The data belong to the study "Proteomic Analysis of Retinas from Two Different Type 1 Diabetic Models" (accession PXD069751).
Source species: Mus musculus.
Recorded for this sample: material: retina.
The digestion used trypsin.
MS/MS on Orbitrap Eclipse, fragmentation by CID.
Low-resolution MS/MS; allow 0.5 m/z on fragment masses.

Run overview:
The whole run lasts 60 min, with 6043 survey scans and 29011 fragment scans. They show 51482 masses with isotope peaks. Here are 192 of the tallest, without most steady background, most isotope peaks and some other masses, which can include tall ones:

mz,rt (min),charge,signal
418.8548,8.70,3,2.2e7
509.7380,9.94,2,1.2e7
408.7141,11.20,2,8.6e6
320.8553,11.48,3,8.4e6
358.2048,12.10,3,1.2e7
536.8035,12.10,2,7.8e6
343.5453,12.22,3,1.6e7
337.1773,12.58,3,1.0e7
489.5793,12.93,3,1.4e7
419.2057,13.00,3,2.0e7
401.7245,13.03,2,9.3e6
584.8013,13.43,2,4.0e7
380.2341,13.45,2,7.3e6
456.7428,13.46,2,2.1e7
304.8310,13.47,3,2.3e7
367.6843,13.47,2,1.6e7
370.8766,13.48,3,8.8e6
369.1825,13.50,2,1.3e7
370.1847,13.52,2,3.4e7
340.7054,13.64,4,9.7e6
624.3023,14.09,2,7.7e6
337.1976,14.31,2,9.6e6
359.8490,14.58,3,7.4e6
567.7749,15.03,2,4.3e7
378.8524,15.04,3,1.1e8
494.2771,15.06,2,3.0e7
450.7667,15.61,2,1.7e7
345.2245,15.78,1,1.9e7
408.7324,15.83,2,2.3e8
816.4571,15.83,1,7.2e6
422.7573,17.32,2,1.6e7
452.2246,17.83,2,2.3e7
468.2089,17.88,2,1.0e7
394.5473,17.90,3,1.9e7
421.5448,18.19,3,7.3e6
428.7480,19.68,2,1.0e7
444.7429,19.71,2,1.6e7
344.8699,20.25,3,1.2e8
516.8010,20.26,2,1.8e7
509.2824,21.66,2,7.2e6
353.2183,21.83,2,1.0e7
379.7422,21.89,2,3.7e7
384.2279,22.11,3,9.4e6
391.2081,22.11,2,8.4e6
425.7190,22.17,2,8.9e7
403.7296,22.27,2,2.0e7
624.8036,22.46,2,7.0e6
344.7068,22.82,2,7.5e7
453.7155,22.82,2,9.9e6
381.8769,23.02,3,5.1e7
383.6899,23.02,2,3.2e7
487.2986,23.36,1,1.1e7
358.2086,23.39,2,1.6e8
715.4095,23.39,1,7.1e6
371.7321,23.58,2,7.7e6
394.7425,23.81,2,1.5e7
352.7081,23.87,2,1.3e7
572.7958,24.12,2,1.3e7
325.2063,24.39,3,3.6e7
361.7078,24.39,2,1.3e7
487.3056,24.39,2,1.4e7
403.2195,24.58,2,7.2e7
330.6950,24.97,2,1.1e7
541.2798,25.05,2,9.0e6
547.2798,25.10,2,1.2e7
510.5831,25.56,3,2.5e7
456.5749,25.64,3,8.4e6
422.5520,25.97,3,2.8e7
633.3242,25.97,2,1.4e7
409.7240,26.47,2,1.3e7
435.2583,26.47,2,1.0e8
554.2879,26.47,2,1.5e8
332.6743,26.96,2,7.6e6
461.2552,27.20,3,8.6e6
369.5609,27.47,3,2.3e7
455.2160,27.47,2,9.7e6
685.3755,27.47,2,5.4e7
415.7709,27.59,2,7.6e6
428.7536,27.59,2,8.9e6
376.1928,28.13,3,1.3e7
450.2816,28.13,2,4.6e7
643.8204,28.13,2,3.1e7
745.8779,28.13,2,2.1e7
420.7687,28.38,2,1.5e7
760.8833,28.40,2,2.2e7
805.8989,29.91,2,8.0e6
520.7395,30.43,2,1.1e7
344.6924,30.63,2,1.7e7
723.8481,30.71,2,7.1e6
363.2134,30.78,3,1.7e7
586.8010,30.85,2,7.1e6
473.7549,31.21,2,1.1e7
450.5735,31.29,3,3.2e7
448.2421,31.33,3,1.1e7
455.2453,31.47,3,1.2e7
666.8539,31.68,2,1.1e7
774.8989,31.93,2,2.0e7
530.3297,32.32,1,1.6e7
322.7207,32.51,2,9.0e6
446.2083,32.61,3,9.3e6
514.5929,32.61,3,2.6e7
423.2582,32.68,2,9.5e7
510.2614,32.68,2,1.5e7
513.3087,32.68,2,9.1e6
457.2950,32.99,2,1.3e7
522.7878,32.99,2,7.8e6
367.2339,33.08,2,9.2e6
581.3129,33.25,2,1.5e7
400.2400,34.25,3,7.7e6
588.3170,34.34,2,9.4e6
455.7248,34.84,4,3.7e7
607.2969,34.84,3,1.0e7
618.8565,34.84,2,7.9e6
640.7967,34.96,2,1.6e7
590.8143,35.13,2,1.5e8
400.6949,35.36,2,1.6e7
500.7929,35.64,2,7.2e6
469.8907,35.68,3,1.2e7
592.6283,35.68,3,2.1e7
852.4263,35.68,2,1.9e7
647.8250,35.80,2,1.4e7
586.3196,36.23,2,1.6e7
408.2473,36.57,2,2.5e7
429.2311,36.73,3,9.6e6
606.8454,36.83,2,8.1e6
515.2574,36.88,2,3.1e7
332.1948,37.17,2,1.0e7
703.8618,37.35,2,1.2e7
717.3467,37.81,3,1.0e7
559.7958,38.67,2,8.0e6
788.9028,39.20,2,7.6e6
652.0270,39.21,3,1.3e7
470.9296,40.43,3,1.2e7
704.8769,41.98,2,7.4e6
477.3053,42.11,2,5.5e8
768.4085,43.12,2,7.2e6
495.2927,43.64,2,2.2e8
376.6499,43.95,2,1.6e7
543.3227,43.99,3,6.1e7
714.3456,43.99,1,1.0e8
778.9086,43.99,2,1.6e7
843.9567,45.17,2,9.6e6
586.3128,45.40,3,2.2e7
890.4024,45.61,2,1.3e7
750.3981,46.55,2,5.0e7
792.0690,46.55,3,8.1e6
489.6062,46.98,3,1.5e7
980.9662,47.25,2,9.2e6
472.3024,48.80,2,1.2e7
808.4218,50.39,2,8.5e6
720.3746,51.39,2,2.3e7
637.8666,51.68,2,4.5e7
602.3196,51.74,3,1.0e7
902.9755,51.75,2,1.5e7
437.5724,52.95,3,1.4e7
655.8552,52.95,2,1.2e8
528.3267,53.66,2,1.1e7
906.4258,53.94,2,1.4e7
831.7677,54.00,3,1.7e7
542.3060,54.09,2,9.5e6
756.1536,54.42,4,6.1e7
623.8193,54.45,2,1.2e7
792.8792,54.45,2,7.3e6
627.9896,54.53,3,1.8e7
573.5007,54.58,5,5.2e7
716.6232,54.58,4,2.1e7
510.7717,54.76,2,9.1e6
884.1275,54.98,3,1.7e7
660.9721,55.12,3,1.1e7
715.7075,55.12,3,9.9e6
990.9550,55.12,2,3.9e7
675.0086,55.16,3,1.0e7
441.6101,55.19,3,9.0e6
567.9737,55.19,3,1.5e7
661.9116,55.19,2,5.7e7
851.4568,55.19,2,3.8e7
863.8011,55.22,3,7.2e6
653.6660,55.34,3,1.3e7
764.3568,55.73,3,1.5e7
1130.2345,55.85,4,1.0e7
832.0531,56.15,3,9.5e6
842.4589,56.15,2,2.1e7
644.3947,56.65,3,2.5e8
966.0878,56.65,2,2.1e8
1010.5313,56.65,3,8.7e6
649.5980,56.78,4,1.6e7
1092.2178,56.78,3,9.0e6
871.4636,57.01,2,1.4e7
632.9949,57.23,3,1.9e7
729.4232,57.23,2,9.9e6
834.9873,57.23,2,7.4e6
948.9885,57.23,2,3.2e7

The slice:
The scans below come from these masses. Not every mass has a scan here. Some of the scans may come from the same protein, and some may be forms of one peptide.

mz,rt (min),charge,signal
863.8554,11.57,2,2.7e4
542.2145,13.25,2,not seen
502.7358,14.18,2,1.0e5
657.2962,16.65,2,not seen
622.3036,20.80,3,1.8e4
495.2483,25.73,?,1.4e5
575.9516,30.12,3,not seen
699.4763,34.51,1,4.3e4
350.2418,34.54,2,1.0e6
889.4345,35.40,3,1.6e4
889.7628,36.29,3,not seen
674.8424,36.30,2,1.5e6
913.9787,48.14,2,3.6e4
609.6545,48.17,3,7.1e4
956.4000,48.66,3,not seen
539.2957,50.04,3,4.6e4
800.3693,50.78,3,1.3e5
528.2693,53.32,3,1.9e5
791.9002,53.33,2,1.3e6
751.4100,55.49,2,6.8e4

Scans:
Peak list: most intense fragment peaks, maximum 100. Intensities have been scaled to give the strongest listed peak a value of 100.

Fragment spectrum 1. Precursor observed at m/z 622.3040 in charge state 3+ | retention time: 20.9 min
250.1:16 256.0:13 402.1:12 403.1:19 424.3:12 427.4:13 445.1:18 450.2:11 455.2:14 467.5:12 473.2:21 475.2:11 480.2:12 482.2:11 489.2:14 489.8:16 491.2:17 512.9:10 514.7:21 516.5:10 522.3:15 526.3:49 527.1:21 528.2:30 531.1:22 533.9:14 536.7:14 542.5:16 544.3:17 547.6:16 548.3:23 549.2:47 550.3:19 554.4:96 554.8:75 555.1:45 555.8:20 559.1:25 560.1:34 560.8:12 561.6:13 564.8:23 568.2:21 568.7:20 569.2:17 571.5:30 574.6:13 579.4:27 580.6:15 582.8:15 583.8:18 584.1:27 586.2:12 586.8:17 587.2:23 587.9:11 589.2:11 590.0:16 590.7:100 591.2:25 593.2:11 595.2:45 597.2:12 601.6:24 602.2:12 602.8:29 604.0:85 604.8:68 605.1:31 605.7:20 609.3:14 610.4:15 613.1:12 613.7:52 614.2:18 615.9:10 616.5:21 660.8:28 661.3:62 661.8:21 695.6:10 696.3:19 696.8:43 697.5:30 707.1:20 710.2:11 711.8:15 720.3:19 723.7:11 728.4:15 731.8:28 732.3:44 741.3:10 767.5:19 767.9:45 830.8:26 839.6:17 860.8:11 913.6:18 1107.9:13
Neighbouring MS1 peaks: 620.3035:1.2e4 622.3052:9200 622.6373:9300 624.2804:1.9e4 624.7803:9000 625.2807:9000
Peptide call: QASC[Carbamidomethyl]GPGAFTRAAVAADSK
Probability: 99%
Annotated peaks: y12++ at 604.0 | y7 at 661.3 | y8 at 732.3 | b12++ at 602.8 | p-H2O+++ at 616.5 | y11++ at 568.7 | y5 at 491.2 | b10++ at 489.2 | y15++ at 710.2

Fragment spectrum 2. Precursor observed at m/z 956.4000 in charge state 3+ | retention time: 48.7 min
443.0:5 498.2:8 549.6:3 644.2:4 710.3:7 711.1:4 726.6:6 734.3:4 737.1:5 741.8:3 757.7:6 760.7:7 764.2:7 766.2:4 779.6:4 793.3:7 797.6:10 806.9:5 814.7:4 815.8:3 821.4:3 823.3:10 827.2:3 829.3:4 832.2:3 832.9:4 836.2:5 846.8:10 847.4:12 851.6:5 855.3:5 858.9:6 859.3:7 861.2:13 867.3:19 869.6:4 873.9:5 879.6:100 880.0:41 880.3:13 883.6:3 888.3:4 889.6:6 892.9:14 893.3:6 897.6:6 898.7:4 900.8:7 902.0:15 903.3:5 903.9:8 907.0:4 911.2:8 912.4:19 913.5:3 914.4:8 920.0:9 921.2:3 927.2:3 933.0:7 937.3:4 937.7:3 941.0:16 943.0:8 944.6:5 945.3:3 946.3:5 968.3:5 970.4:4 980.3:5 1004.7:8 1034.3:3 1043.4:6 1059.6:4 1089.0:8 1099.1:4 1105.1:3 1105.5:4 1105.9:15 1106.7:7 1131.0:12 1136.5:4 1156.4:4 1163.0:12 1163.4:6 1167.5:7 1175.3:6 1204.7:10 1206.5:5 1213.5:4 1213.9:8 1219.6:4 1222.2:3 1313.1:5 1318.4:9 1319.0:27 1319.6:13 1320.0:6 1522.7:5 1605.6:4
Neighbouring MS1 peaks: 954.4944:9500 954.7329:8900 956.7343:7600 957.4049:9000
Peptide call: TEPLTEEMEDPEHPEGMNDSFFER with an M+1 precursor
Probability: 70%
Lower-ranked matches: other (prob. 30%)
Annotated peaks: y22+++ at 879.6 | y22++ at 1319.0 | y19++ at 1163.0 | y21+++ at 847.4 | y14++ at 846.8 | y20-H2O++ at 1204.7 | y13++ at 797.6 | y7 at 914.4 | y15++ at 903.9

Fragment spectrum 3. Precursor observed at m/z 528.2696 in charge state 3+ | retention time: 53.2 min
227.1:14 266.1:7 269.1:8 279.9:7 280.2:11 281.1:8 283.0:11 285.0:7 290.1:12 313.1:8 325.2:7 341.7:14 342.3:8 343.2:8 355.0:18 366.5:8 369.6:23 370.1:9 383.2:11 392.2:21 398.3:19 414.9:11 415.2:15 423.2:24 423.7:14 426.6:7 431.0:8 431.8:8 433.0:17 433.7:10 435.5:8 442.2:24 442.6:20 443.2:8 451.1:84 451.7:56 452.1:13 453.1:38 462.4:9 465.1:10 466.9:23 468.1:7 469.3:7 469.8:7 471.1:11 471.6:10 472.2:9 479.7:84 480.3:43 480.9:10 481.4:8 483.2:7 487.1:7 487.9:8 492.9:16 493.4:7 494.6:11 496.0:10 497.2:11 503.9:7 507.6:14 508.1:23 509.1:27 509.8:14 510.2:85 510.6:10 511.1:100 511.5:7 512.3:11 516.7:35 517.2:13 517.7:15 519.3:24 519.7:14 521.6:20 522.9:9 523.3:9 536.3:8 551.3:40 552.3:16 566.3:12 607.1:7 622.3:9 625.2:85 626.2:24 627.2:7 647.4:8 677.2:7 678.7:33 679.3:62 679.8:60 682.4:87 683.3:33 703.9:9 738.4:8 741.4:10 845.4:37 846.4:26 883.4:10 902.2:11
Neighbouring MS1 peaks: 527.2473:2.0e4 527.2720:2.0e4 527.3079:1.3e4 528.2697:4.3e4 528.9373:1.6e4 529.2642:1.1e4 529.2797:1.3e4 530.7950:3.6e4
Peptide call: LLPQVMYLDGYDR
Probability: 99%
Annotated peaks: b6 at 682.4 | y5 at 625.2 | y4 at 510.2 | b8++ at 479.7 | y7++ at 451.1 | y11++ at 679.3 | b5 at 551.3 | y3 at 453.1 | b7 at 845.4 | y8++ at 516.7 | b6 13C at 683.3 | y5 13C at 626.2 | b7++ at 423.2 | y6++ at 369.6 | b5 13C at 552.3 | b2 or y3++ at 227.1 | b6++ at 341.7 | y2 at 290.1 | y9++ or b10++ at 566.3 | y6 at 738.4 | b11++ at 647.4

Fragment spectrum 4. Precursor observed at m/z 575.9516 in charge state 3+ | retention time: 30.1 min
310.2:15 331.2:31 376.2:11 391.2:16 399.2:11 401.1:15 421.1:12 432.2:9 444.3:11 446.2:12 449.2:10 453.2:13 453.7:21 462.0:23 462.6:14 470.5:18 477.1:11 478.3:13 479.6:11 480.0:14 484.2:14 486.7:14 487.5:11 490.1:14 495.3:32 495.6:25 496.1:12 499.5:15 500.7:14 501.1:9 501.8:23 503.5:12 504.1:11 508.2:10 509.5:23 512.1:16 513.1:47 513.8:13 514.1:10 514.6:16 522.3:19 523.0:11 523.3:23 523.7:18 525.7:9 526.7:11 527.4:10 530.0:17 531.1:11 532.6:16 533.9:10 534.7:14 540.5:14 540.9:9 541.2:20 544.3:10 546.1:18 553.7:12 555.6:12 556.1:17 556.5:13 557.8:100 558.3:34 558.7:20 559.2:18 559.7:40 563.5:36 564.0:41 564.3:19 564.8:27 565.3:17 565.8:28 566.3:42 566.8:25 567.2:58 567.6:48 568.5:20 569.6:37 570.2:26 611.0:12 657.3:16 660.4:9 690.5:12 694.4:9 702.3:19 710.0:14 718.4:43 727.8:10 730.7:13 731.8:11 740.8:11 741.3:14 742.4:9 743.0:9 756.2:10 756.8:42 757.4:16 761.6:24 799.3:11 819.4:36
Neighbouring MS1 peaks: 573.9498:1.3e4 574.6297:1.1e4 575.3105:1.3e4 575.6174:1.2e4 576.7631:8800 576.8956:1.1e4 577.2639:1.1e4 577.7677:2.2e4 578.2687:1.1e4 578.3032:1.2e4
Peptide call: MLTGDTTVTSGDATVAGK with an M+1 precursor
Probability: 45%
Lower-ranked matches: other (prob. 55%)
Annotated peaks: y8 at 718.4 | p-H2O+++ at 569.6 | b8 at 819.4 | b10-H2O++ at 495.3 | y7++ at 331.2 | b16++ at 761.6 | y15++ at 690.5 | y11++ at 503.5

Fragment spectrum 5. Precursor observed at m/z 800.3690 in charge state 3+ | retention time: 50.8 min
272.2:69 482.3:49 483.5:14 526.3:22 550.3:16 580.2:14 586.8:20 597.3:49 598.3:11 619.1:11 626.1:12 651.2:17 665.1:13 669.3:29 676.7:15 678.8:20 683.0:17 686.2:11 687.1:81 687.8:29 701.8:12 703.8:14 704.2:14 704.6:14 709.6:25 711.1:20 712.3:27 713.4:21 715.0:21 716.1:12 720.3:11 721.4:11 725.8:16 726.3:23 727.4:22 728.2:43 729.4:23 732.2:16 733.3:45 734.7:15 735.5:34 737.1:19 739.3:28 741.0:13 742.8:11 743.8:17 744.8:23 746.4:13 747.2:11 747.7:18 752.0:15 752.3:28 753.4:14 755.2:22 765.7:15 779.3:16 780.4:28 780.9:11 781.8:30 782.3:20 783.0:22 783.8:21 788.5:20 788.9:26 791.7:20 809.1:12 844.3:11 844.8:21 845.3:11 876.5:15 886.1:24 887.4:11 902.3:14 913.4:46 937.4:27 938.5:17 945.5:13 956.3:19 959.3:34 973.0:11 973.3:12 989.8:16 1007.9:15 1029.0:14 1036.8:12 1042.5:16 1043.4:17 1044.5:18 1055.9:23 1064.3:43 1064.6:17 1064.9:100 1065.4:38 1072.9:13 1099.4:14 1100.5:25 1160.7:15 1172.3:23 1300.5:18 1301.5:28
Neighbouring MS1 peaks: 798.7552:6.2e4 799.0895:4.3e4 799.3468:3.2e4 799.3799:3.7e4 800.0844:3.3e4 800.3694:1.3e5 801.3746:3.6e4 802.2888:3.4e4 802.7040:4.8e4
Peptide call: AALAQAADCEVEQWNSDDPIPR
Probability: 99%
Annotated peaks: b20++ at 1064.9 | y2 at 272.2 | y5 or b7 at 597.3 | y4 at 482.3 | y8 at 913.4 | y12++ at 728.2 | b18++ at 959.3 | y6 or b8 at 712.3 | y16++ at 937.4 | b6 at 526.3 | y11++ at 678.8 | b12++ at 586.8 | y7-NH3 at 782.3 | b13 at 1300.5 | b14++ at 743.8 | b11 at 1043.4 | y9 at 1099.4 | y4 13C at 483.5 | y14++ or b16++ at 844.3 | y17++ at 973.0

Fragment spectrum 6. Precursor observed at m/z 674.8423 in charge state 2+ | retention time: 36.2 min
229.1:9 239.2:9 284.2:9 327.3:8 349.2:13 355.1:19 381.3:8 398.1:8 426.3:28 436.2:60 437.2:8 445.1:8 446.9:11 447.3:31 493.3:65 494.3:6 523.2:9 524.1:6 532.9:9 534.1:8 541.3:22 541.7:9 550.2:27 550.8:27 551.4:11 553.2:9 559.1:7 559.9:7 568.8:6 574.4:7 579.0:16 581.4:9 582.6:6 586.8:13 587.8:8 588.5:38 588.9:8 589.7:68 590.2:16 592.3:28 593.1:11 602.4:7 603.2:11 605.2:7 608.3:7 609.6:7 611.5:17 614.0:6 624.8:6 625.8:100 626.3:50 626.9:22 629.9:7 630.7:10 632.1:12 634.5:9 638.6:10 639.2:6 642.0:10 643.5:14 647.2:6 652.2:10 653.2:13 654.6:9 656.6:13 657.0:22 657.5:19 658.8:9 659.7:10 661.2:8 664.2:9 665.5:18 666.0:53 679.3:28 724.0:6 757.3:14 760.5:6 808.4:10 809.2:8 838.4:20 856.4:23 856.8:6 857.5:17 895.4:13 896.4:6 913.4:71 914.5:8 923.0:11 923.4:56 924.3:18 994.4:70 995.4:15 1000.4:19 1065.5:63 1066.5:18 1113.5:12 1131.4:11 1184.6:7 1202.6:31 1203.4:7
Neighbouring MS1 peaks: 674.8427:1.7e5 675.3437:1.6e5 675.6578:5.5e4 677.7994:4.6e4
Peptide call: GILAADESVGSMAK
Probability: 99%
Annotated peaks: b10 at 913.4 | y10 at 994.4 | y12++ at 589.7 | y5 at 493.3 | y11 at 1065.5 | y4 at 436.2 | y9 at 923.4 | p-H2O++ at 666.0 | b13 at 1202.6 | y7 at 679.3 | b5 at 426.3 | y6 at 592.3 | b9 at 856.4 | b6 at 541.3 | b9-H2O at 838.4 | b11 at 1000.4 | b4 at 355.1 | y11 13C at 1066.5 | y9 13C at 924.3 | y10 13C at 995.4 | b8 at 757.3 | b10-H2O at 895.4 | y3 at 349.2 | b12-H2O at 1113.5 | y6 13C at 593.1 | b12 at 1131.4 | y8 at 808.4 | b6-H2O at 523.2 | b3 at 284.2 | b10 13C at 914.5 | a4 at 327.3 | y4 13C at 437.2 | y6-H2O at 574.4 | b13 13C at 1203.4 | b13-H2O at 1184.6 | y5 13C at 494.3

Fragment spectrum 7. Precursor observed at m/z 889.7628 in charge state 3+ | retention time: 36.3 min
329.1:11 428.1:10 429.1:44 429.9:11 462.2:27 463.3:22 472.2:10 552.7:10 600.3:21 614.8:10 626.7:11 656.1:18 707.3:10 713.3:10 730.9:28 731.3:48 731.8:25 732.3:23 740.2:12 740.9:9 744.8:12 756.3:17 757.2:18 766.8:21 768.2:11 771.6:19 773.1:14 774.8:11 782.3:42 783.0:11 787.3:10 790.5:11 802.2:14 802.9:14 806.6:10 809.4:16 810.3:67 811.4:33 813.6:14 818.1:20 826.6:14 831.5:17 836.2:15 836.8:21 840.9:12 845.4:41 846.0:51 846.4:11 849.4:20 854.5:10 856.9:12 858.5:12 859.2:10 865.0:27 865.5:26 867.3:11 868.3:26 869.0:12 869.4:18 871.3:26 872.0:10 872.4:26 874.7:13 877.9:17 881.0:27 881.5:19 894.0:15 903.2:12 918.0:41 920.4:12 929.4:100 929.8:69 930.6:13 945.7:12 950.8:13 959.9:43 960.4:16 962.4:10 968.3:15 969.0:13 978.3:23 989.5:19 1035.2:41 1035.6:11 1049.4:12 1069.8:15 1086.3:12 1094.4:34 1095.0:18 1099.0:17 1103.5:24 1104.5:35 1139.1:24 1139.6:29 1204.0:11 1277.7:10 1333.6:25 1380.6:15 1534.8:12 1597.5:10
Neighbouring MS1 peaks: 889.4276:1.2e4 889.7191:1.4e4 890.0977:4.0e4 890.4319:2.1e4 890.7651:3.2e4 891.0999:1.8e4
Peptide call: LQTQEPLPAGSEQLAN[Deamidated]GSNPTAAEDK
Probability: 95%
Annotated peaks: y19++ at 929.4 | b7 at 810.3 | y7 at 731.3 | b19-H2O++ at 959.9 | b15++ at 782.3 | y8 at 845.4 | y11 at 1104.5 | b22-H2O++ at 1094.4 | b7 13C at 811.4 | y18++ at 881.0 | y4 at 462.2 | b17++ at 868.3 | b23++ at 1139.1 | b22++ at 1103.5 | b5 at 600.3 | y10 at 989.5 | y22++ at 1099.0 | b19++ at 969.0 | y25++ at 1277.7

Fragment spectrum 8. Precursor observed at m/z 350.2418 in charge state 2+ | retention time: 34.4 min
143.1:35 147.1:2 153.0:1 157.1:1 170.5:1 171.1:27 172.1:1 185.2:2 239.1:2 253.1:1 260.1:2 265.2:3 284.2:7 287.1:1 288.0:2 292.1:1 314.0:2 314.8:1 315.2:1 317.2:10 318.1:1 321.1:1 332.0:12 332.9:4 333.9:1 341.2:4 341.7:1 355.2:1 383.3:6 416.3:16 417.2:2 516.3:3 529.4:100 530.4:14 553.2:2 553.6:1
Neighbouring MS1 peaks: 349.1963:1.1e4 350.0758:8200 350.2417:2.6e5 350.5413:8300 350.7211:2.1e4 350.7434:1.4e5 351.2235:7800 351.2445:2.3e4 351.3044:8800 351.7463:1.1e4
Peptide call: GILVGIK
Probability: 98%
Annotated peaks: y5 at 529.4 | a2 at 143.1 | b2 at 171.1 | y4 at 416.3 | y5 13C at 530.4 | y3 at 317.2 | b3 at 284.2 | b4 at 383.3 | p-H2O++ at 341.2 | y5++ at 265.2 | y2 at 260.1 | b6 at 553.2 | y4 13C at 417.2 | y1 at 147.1

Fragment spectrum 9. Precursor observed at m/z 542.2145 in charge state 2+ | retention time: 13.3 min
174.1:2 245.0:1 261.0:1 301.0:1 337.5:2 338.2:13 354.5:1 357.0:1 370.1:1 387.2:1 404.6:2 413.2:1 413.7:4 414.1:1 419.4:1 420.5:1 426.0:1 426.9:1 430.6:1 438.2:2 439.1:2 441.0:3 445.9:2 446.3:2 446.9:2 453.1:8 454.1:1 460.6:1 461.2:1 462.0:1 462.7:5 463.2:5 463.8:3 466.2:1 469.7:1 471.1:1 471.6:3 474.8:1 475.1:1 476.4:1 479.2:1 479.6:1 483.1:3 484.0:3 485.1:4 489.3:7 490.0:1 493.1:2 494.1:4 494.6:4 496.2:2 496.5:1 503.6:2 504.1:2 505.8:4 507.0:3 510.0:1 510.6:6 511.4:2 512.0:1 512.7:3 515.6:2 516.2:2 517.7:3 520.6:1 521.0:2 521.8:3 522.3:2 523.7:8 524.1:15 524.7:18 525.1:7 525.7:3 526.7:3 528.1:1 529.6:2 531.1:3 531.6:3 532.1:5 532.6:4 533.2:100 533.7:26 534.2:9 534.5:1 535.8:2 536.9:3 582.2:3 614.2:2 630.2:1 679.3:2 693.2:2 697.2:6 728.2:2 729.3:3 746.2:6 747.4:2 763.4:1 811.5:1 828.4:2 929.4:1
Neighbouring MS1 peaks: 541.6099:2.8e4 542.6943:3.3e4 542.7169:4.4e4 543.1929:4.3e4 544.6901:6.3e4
Peptide call: QEEDEDYR
Probability: 98%
Annotated peaks: p-H2O++ at 533.2 | y2 at 338.2 | y3 at 453.1 | y5 at 697.2 | b6 at 746.2 | b4-NH3 at 485.1 | b6-NH3 at 729.3 | y4 at 582.2 | b5-NH3 at 614.2 | b6-H2O at 728.2 | y3 13C at 454.1

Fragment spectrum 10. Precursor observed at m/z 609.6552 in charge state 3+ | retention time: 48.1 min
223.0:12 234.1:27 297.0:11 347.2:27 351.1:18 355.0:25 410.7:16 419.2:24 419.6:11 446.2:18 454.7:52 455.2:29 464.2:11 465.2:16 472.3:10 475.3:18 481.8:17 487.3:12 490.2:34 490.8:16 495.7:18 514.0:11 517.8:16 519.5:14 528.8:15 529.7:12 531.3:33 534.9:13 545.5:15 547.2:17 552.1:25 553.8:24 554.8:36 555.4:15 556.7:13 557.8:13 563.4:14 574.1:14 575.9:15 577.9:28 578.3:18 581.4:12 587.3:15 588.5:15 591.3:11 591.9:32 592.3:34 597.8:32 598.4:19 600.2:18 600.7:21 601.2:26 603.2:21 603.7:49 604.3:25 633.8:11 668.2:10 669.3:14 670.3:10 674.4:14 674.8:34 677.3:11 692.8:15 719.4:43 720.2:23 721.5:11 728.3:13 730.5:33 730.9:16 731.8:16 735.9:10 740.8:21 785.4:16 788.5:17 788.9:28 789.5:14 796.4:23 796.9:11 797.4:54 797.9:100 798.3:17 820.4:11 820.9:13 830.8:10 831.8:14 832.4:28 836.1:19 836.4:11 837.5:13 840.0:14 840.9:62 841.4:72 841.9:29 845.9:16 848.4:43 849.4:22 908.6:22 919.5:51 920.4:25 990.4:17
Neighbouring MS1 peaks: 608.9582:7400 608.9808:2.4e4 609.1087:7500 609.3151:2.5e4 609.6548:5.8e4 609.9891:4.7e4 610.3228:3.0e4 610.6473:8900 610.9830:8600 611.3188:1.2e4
Peptide call: QPAALTAALAAEDEQLSK
Probability: 99%
Annotated peaks: b16++ at 797.9 | b17++ at 841.4 | b10++ at 454.7 | y8 at 919.5 | p-H2O+++ at 603.7 | y7 at 848.4 | y6 at 719.4 | b12++ at 554.8 | b11++ at 490.2 | y14++ at 730.5 | y3 at 347.2 | y2 at 234.1 | y8 13C at 920.4 | y5 at 604.3 | b9++ at 419.2 | y6 13C at 720.2 | y7 13C at 849.4 | b10 at 908.6 | b15++ at 740.8 | y9++ at 495.7 | y4 at 475.3 | y9 at 990.4 | y5-NH3 at 587.3 | b9 at 837.5 | b5-NH3 at 464.2

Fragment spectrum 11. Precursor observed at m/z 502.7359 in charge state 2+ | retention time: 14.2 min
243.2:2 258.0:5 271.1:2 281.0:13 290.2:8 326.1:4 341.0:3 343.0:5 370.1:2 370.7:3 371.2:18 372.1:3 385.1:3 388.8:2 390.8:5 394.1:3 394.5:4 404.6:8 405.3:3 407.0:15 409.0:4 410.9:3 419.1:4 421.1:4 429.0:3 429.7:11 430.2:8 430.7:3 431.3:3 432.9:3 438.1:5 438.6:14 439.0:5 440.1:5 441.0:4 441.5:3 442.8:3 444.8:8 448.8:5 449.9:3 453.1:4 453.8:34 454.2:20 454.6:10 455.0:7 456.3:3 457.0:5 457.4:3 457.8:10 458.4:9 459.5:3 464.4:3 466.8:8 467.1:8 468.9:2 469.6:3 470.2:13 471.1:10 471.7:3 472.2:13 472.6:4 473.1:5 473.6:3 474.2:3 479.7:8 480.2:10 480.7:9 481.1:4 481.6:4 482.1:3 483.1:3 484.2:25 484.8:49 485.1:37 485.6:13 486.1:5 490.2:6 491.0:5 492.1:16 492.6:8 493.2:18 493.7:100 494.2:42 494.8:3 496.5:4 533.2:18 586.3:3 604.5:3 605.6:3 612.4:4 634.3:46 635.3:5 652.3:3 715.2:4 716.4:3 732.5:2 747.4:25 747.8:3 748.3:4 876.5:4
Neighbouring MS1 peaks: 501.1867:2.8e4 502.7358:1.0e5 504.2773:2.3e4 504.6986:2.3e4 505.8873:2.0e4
Peptide call: GAELTNEDR
Probability: 99%
Annotated peaks: p-H2O++ at 493.7 | y5 at 634.3 | y6 at 747.4 | b5-H2O at 454.2 | b4 at 371.2 | y4 at 533.2 | b5 at 472.2 | y2 at 290.2 | y5 13C at 635.3 | b7 at 715.2 | y3 at 419.1 | y7 at 876.5 | b4 13C at 372.1 | b6 at 586.3

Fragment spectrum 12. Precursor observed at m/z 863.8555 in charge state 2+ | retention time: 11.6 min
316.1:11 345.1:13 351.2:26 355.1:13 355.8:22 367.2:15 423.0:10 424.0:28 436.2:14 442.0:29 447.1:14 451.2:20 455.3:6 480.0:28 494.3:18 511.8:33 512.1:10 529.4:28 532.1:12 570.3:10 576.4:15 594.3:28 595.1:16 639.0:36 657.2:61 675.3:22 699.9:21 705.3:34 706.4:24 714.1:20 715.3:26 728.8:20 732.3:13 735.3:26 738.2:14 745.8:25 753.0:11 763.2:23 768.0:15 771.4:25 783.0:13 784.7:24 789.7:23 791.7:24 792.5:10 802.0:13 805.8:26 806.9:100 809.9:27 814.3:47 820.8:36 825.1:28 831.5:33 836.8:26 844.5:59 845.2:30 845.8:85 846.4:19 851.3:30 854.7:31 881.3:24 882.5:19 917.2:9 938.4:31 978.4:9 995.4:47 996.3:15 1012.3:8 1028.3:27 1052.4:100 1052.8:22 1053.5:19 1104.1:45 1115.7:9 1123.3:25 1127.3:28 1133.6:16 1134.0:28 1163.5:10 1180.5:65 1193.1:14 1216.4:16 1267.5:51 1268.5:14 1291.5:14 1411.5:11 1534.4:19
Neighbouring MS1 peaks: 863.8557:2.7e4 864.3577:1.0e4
Peptide call: SGGGGGSSGAGGGPSCGTSSSR
Probability: 99%
Annotated peaks: y12 at 1052.4 | y14 at 1180.5 | b10-H2O at 657.2 | y15 at 1267.5 | y11 at 995.4 | y21++ at 820.8 | y10 at 938.4 | p-H2O++ at 854.7 | y6 at 594.3 | y13 at 1123.3 | y9 at 881.3 | b10 at 675.3 | b16 at 1133.6 | y11 13C at 996.3 | b18 at 1291.5 | y15 13C at 1268.5 | y4 at 436.2 | b6-H2O at 355.1 | a6 at 345.1 | b11 at 732.3 | b5 at 316.1 | y17 at 1411.5 | b15-H2O at 1012.3

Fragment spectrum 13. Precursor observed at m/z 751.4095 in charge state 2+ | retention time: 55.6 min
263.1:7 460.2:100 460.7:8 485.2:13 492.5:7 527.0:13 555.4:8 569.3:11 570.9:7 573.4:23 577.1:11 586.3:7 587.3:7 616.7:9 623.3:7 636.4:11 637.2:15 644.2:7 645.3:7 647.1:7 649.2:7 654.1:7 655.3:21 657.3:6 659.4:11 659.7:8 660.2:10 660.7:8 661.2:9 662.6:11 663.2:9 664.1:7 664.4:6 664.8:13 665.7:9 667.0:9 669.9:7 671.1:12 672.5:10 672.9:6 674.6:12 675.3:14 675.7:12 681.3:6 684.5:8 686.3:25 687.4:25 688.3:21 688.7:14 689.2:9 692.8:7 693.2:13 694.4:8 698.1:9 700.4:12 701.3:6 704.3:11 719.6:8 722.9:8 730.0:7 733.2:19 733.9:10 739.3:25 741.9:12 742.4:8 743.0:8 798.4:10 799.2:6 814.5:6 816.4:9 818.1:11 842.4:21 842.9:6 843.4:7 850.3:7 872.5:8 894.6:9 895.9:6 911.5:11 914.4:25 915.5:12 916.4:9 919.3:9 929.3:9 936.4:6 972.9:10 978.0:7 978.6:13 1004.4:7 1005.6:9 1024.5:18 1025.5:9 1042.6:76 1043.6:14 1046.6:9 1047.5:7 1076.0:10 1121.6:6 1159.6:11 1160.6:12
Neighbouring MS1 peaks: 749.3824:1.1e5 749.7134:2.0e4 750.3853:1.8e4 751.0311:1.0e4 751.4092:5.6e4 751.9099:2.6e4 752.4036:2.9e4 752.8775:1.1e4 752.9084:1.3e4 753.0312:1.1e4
Peptide call: ENVIMTQILPCIK
Probability: 99%
Annotated peaks: y4 at 460.2 | b9 at 1042.6 | y6 at 686.3 | y5 at 573.4 | b9-H2O at 1024.5 | b9 13C at 1043.6 | y8 at 915.5 | b8-H2O at 911.5 | y10 at 1159.6 | b5-H2O at 569.3 | b7-H2O at 798.4 | b7 at 816.4 | y9 at 1046.6 | y8 13C at 916.4 | p-H2O++ at 742.4 | y9 13C at 1047.5 | b5 at 587.3 | y7 at 814.5 | b7-H2O 13C at 799.2 | b10-H2O at 1121.6

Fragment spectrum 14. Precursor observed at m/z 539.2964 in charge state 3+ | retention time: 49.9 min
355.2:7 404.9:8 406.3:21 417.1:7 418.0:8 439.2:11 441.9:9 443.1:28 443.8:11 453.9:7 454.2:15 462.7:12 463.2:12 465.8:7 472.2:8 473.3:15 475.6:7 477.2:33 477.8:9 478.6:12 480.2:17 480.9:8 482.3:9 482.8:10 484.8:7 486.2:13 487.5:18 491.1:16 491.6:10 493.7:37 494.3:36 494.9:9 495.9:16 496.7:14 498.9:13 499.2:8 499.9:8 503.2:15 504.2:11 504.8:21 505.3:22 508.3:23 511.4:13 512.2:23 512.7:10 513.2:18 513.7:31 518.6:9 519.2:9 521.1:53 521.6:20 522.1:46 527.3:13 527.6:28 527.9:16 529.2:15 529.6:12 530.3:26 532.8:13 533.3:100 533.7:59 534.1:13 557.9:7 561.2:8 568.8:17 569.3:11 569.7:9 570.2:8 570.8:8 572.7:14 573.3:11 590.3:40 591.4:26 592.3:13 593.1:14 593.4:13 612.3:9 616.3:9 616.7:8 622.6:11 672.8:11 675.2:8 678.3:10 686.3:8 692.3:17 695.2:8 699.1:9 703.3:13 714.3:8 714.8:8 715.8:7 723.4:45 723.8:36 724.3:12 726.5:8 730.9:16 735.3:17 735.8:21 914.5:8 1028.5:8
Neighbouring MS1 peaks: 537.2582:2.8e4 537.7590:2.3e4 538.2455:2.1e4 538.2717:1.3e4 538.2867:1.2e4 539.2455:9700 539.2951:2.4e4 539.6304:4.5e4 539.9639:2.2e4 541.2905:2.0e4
Peptide call: AVTISGTPDAIIQCVK
Probability: 99%
Annotated peaks: p-H2O+++ at 533.3 | y14++ at 723.4 | y5 at 590.3 | y9++ at 493.7 | y4 at 477.2 | b11++ at 513.7 | y6 at 703.3 | y13++ at 672.8 | y12++ at 616.3 | b5 at 472.2 | b8-H2O++ at 355.2 | y9-H2O++ at 484.8

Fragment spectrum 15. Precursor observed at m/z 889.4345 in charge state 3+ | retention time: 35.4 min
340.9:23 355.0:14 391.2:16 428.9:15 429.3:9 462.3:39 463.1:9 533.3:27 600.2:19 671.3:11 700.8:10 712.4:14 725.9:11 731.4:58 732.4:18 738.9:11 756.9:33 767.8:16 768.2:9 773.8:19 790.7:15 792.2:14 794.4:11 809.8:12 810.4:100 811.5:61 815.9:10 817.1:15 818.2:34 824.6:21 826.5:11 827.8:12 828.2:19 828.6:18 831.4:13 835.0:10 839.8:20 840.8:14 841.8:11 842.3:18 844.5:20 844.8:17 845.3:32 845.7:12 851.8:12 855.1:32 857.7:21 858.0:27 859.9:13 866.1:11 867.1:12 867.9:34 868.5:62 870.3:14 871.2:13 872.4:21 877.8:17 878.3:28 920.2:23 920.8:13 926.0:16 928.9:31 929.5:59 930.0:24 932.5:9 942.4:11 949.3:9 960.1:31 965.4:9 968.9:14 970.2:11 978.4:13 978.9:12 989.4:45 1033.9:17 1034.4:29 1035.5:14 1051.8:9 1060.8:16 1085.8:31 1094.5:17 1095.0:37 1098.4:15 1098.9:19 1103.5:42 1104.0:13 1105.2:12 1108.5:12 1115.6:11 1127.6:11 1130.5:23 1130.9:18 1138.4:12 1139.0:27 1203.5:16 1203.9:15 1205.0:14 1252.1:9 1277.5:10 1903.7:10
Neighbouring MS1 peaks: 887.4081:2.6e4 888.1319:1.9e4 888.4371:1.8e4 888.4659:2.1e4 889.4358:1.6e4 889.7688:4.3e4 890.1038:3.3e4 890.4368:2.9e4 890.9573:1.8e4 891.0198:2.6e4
Against scan 7, this peptide measures about 0.98 Da lighter. Shared peaks include scan 7's b7, b17++, b23++, y4, y7 and y10.
Peptide call: LQTQEPLPAGSEQLANGSNPTAAEDK
Probability: 98%
Annotated peaks: b7 at 810.4 | b7 13C at 811.5 | y7 at 731.4 | y10 at 989.4 | y11 at 1103.5 | y4 at 462.3 | b17++ at 867.9 | y19++ at 928.9 | y5 at 533.3 | b23++ at 1139.0 | y7 13C at 732.4 | y17++ at 844.8 | y21++ at 1033.9 | y3 at 391.2 | y22++ at 1098.4 | y4 13C at 463.1 | y9 at 932.5

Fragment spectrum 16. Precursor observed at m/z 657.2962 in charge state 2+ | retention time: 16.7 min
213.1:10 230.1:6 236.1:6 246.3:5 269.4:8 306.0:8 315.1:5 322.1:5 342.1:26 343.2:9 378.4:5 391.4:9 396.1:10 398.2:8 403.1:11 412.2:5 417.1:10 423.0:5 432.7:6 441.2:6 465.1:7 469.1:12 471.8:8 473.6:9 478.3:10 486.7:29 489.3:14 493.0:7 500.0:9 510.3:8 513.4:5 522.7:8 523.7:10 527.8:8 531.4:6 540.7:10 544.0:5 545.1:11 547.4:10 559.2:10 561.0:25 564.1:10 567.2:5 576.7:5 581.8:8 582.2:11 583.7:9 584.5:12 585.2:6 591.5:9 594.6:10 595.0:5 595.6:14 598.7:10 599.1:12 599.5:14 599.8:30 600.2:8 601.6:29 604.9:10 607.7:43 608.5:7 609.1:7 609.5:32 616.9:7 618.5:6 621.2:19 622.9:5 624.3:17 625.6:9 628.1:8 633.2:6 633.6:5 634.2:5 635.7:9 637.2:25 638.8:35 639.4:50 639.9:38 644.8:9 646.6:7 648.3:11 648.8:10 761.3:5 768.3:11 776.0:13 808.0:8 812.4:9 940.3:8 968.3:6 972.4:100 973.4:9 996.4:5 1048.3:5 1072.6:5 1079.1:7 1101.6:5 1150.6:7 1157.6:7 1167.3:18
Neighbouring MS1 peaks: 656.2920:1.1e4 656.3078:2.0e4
Peptide call: DPEPEQEDQVK
Probability: 99%
Annotated peaks: y8 at 972.4 | y10++ at 599.8 | y8++ at 486.7 | b3 at 342.1 | b10 at 1167.3 | y4 at 489.3 | p-H2O++ at 648.3 | b2 at 213.1 | y8 13C at 973.4 | b8 at 940.3 | y9 at 1101.6 | y2 at 246.3

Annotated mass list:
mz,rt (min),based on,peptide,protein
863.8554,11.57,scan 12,SGGGGGSSGAGGGPSCGTSSSR,Spcs2
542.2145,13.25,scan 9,QEEDEDYR,Znf512
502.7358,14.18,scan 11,GAELTNEDR,Mpp4
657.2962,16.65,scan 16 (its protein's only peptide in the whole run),DPEPEQEDQVK,Usp19 (rests on one peptide)
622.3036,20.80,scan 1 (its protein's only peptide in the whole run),QASC[Carbamidomethyl]GPGAFTRAAVAADSK,Ggt5 (rests on one peptide)
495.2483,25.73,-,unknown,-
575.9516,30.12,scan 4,MLTGDTTVTSGDATVAGK with an M+1 precursor (only a guess),"Abca4, if the peptide is right"
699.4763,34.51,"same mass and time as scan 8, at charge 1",GILVGIK,Aldoc (or a close relative)
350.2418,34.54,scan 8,GILVGIK,Aldoc (or a close relative)
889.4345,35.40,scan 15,LQTQEPLPAGSEQLANGSNPTAAEDK,Abca4
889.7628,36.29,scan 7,LQTQEPLPAGSEQLAN[Deamidated]GSNPTAAEDK,Abca4
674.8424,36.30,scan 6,GILAADESVGSMAK,Aldoc
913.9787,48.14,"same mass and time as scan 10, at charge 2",QPAALTAALAAEDEQLSK,Map4
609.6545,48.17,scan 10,QPAALTAALAAEDEQLSK,Map4
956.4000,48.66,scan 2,TEPLTEEMEDPEHPEGMNDSFFER with an M+1 precursor (uncertain),"Abca4, if the peptide is right"
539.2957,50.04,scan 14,AVTISGTPDAIIQCVK,Pcbp3
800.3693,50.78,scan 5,AALAQAADCEVEQWNSDDPIPR,Grhpr
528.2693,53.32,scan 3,LLPQVMYLDGYDR,Anp32a
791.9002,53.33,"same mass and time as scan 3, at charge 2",LLPQVMYLDGYDR,Anp32a
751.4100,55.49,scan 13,ENVIMTQILPCIK,Ppp2r1a

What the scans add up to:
- Scans 6 and 8: 2 peptides of Fructose-bisphosphate aldolase C (Aldoc, P05063). These scans cover residues 29-42 and 102-108 of its 363 residues. 1 of the peptides could also come from a close relative.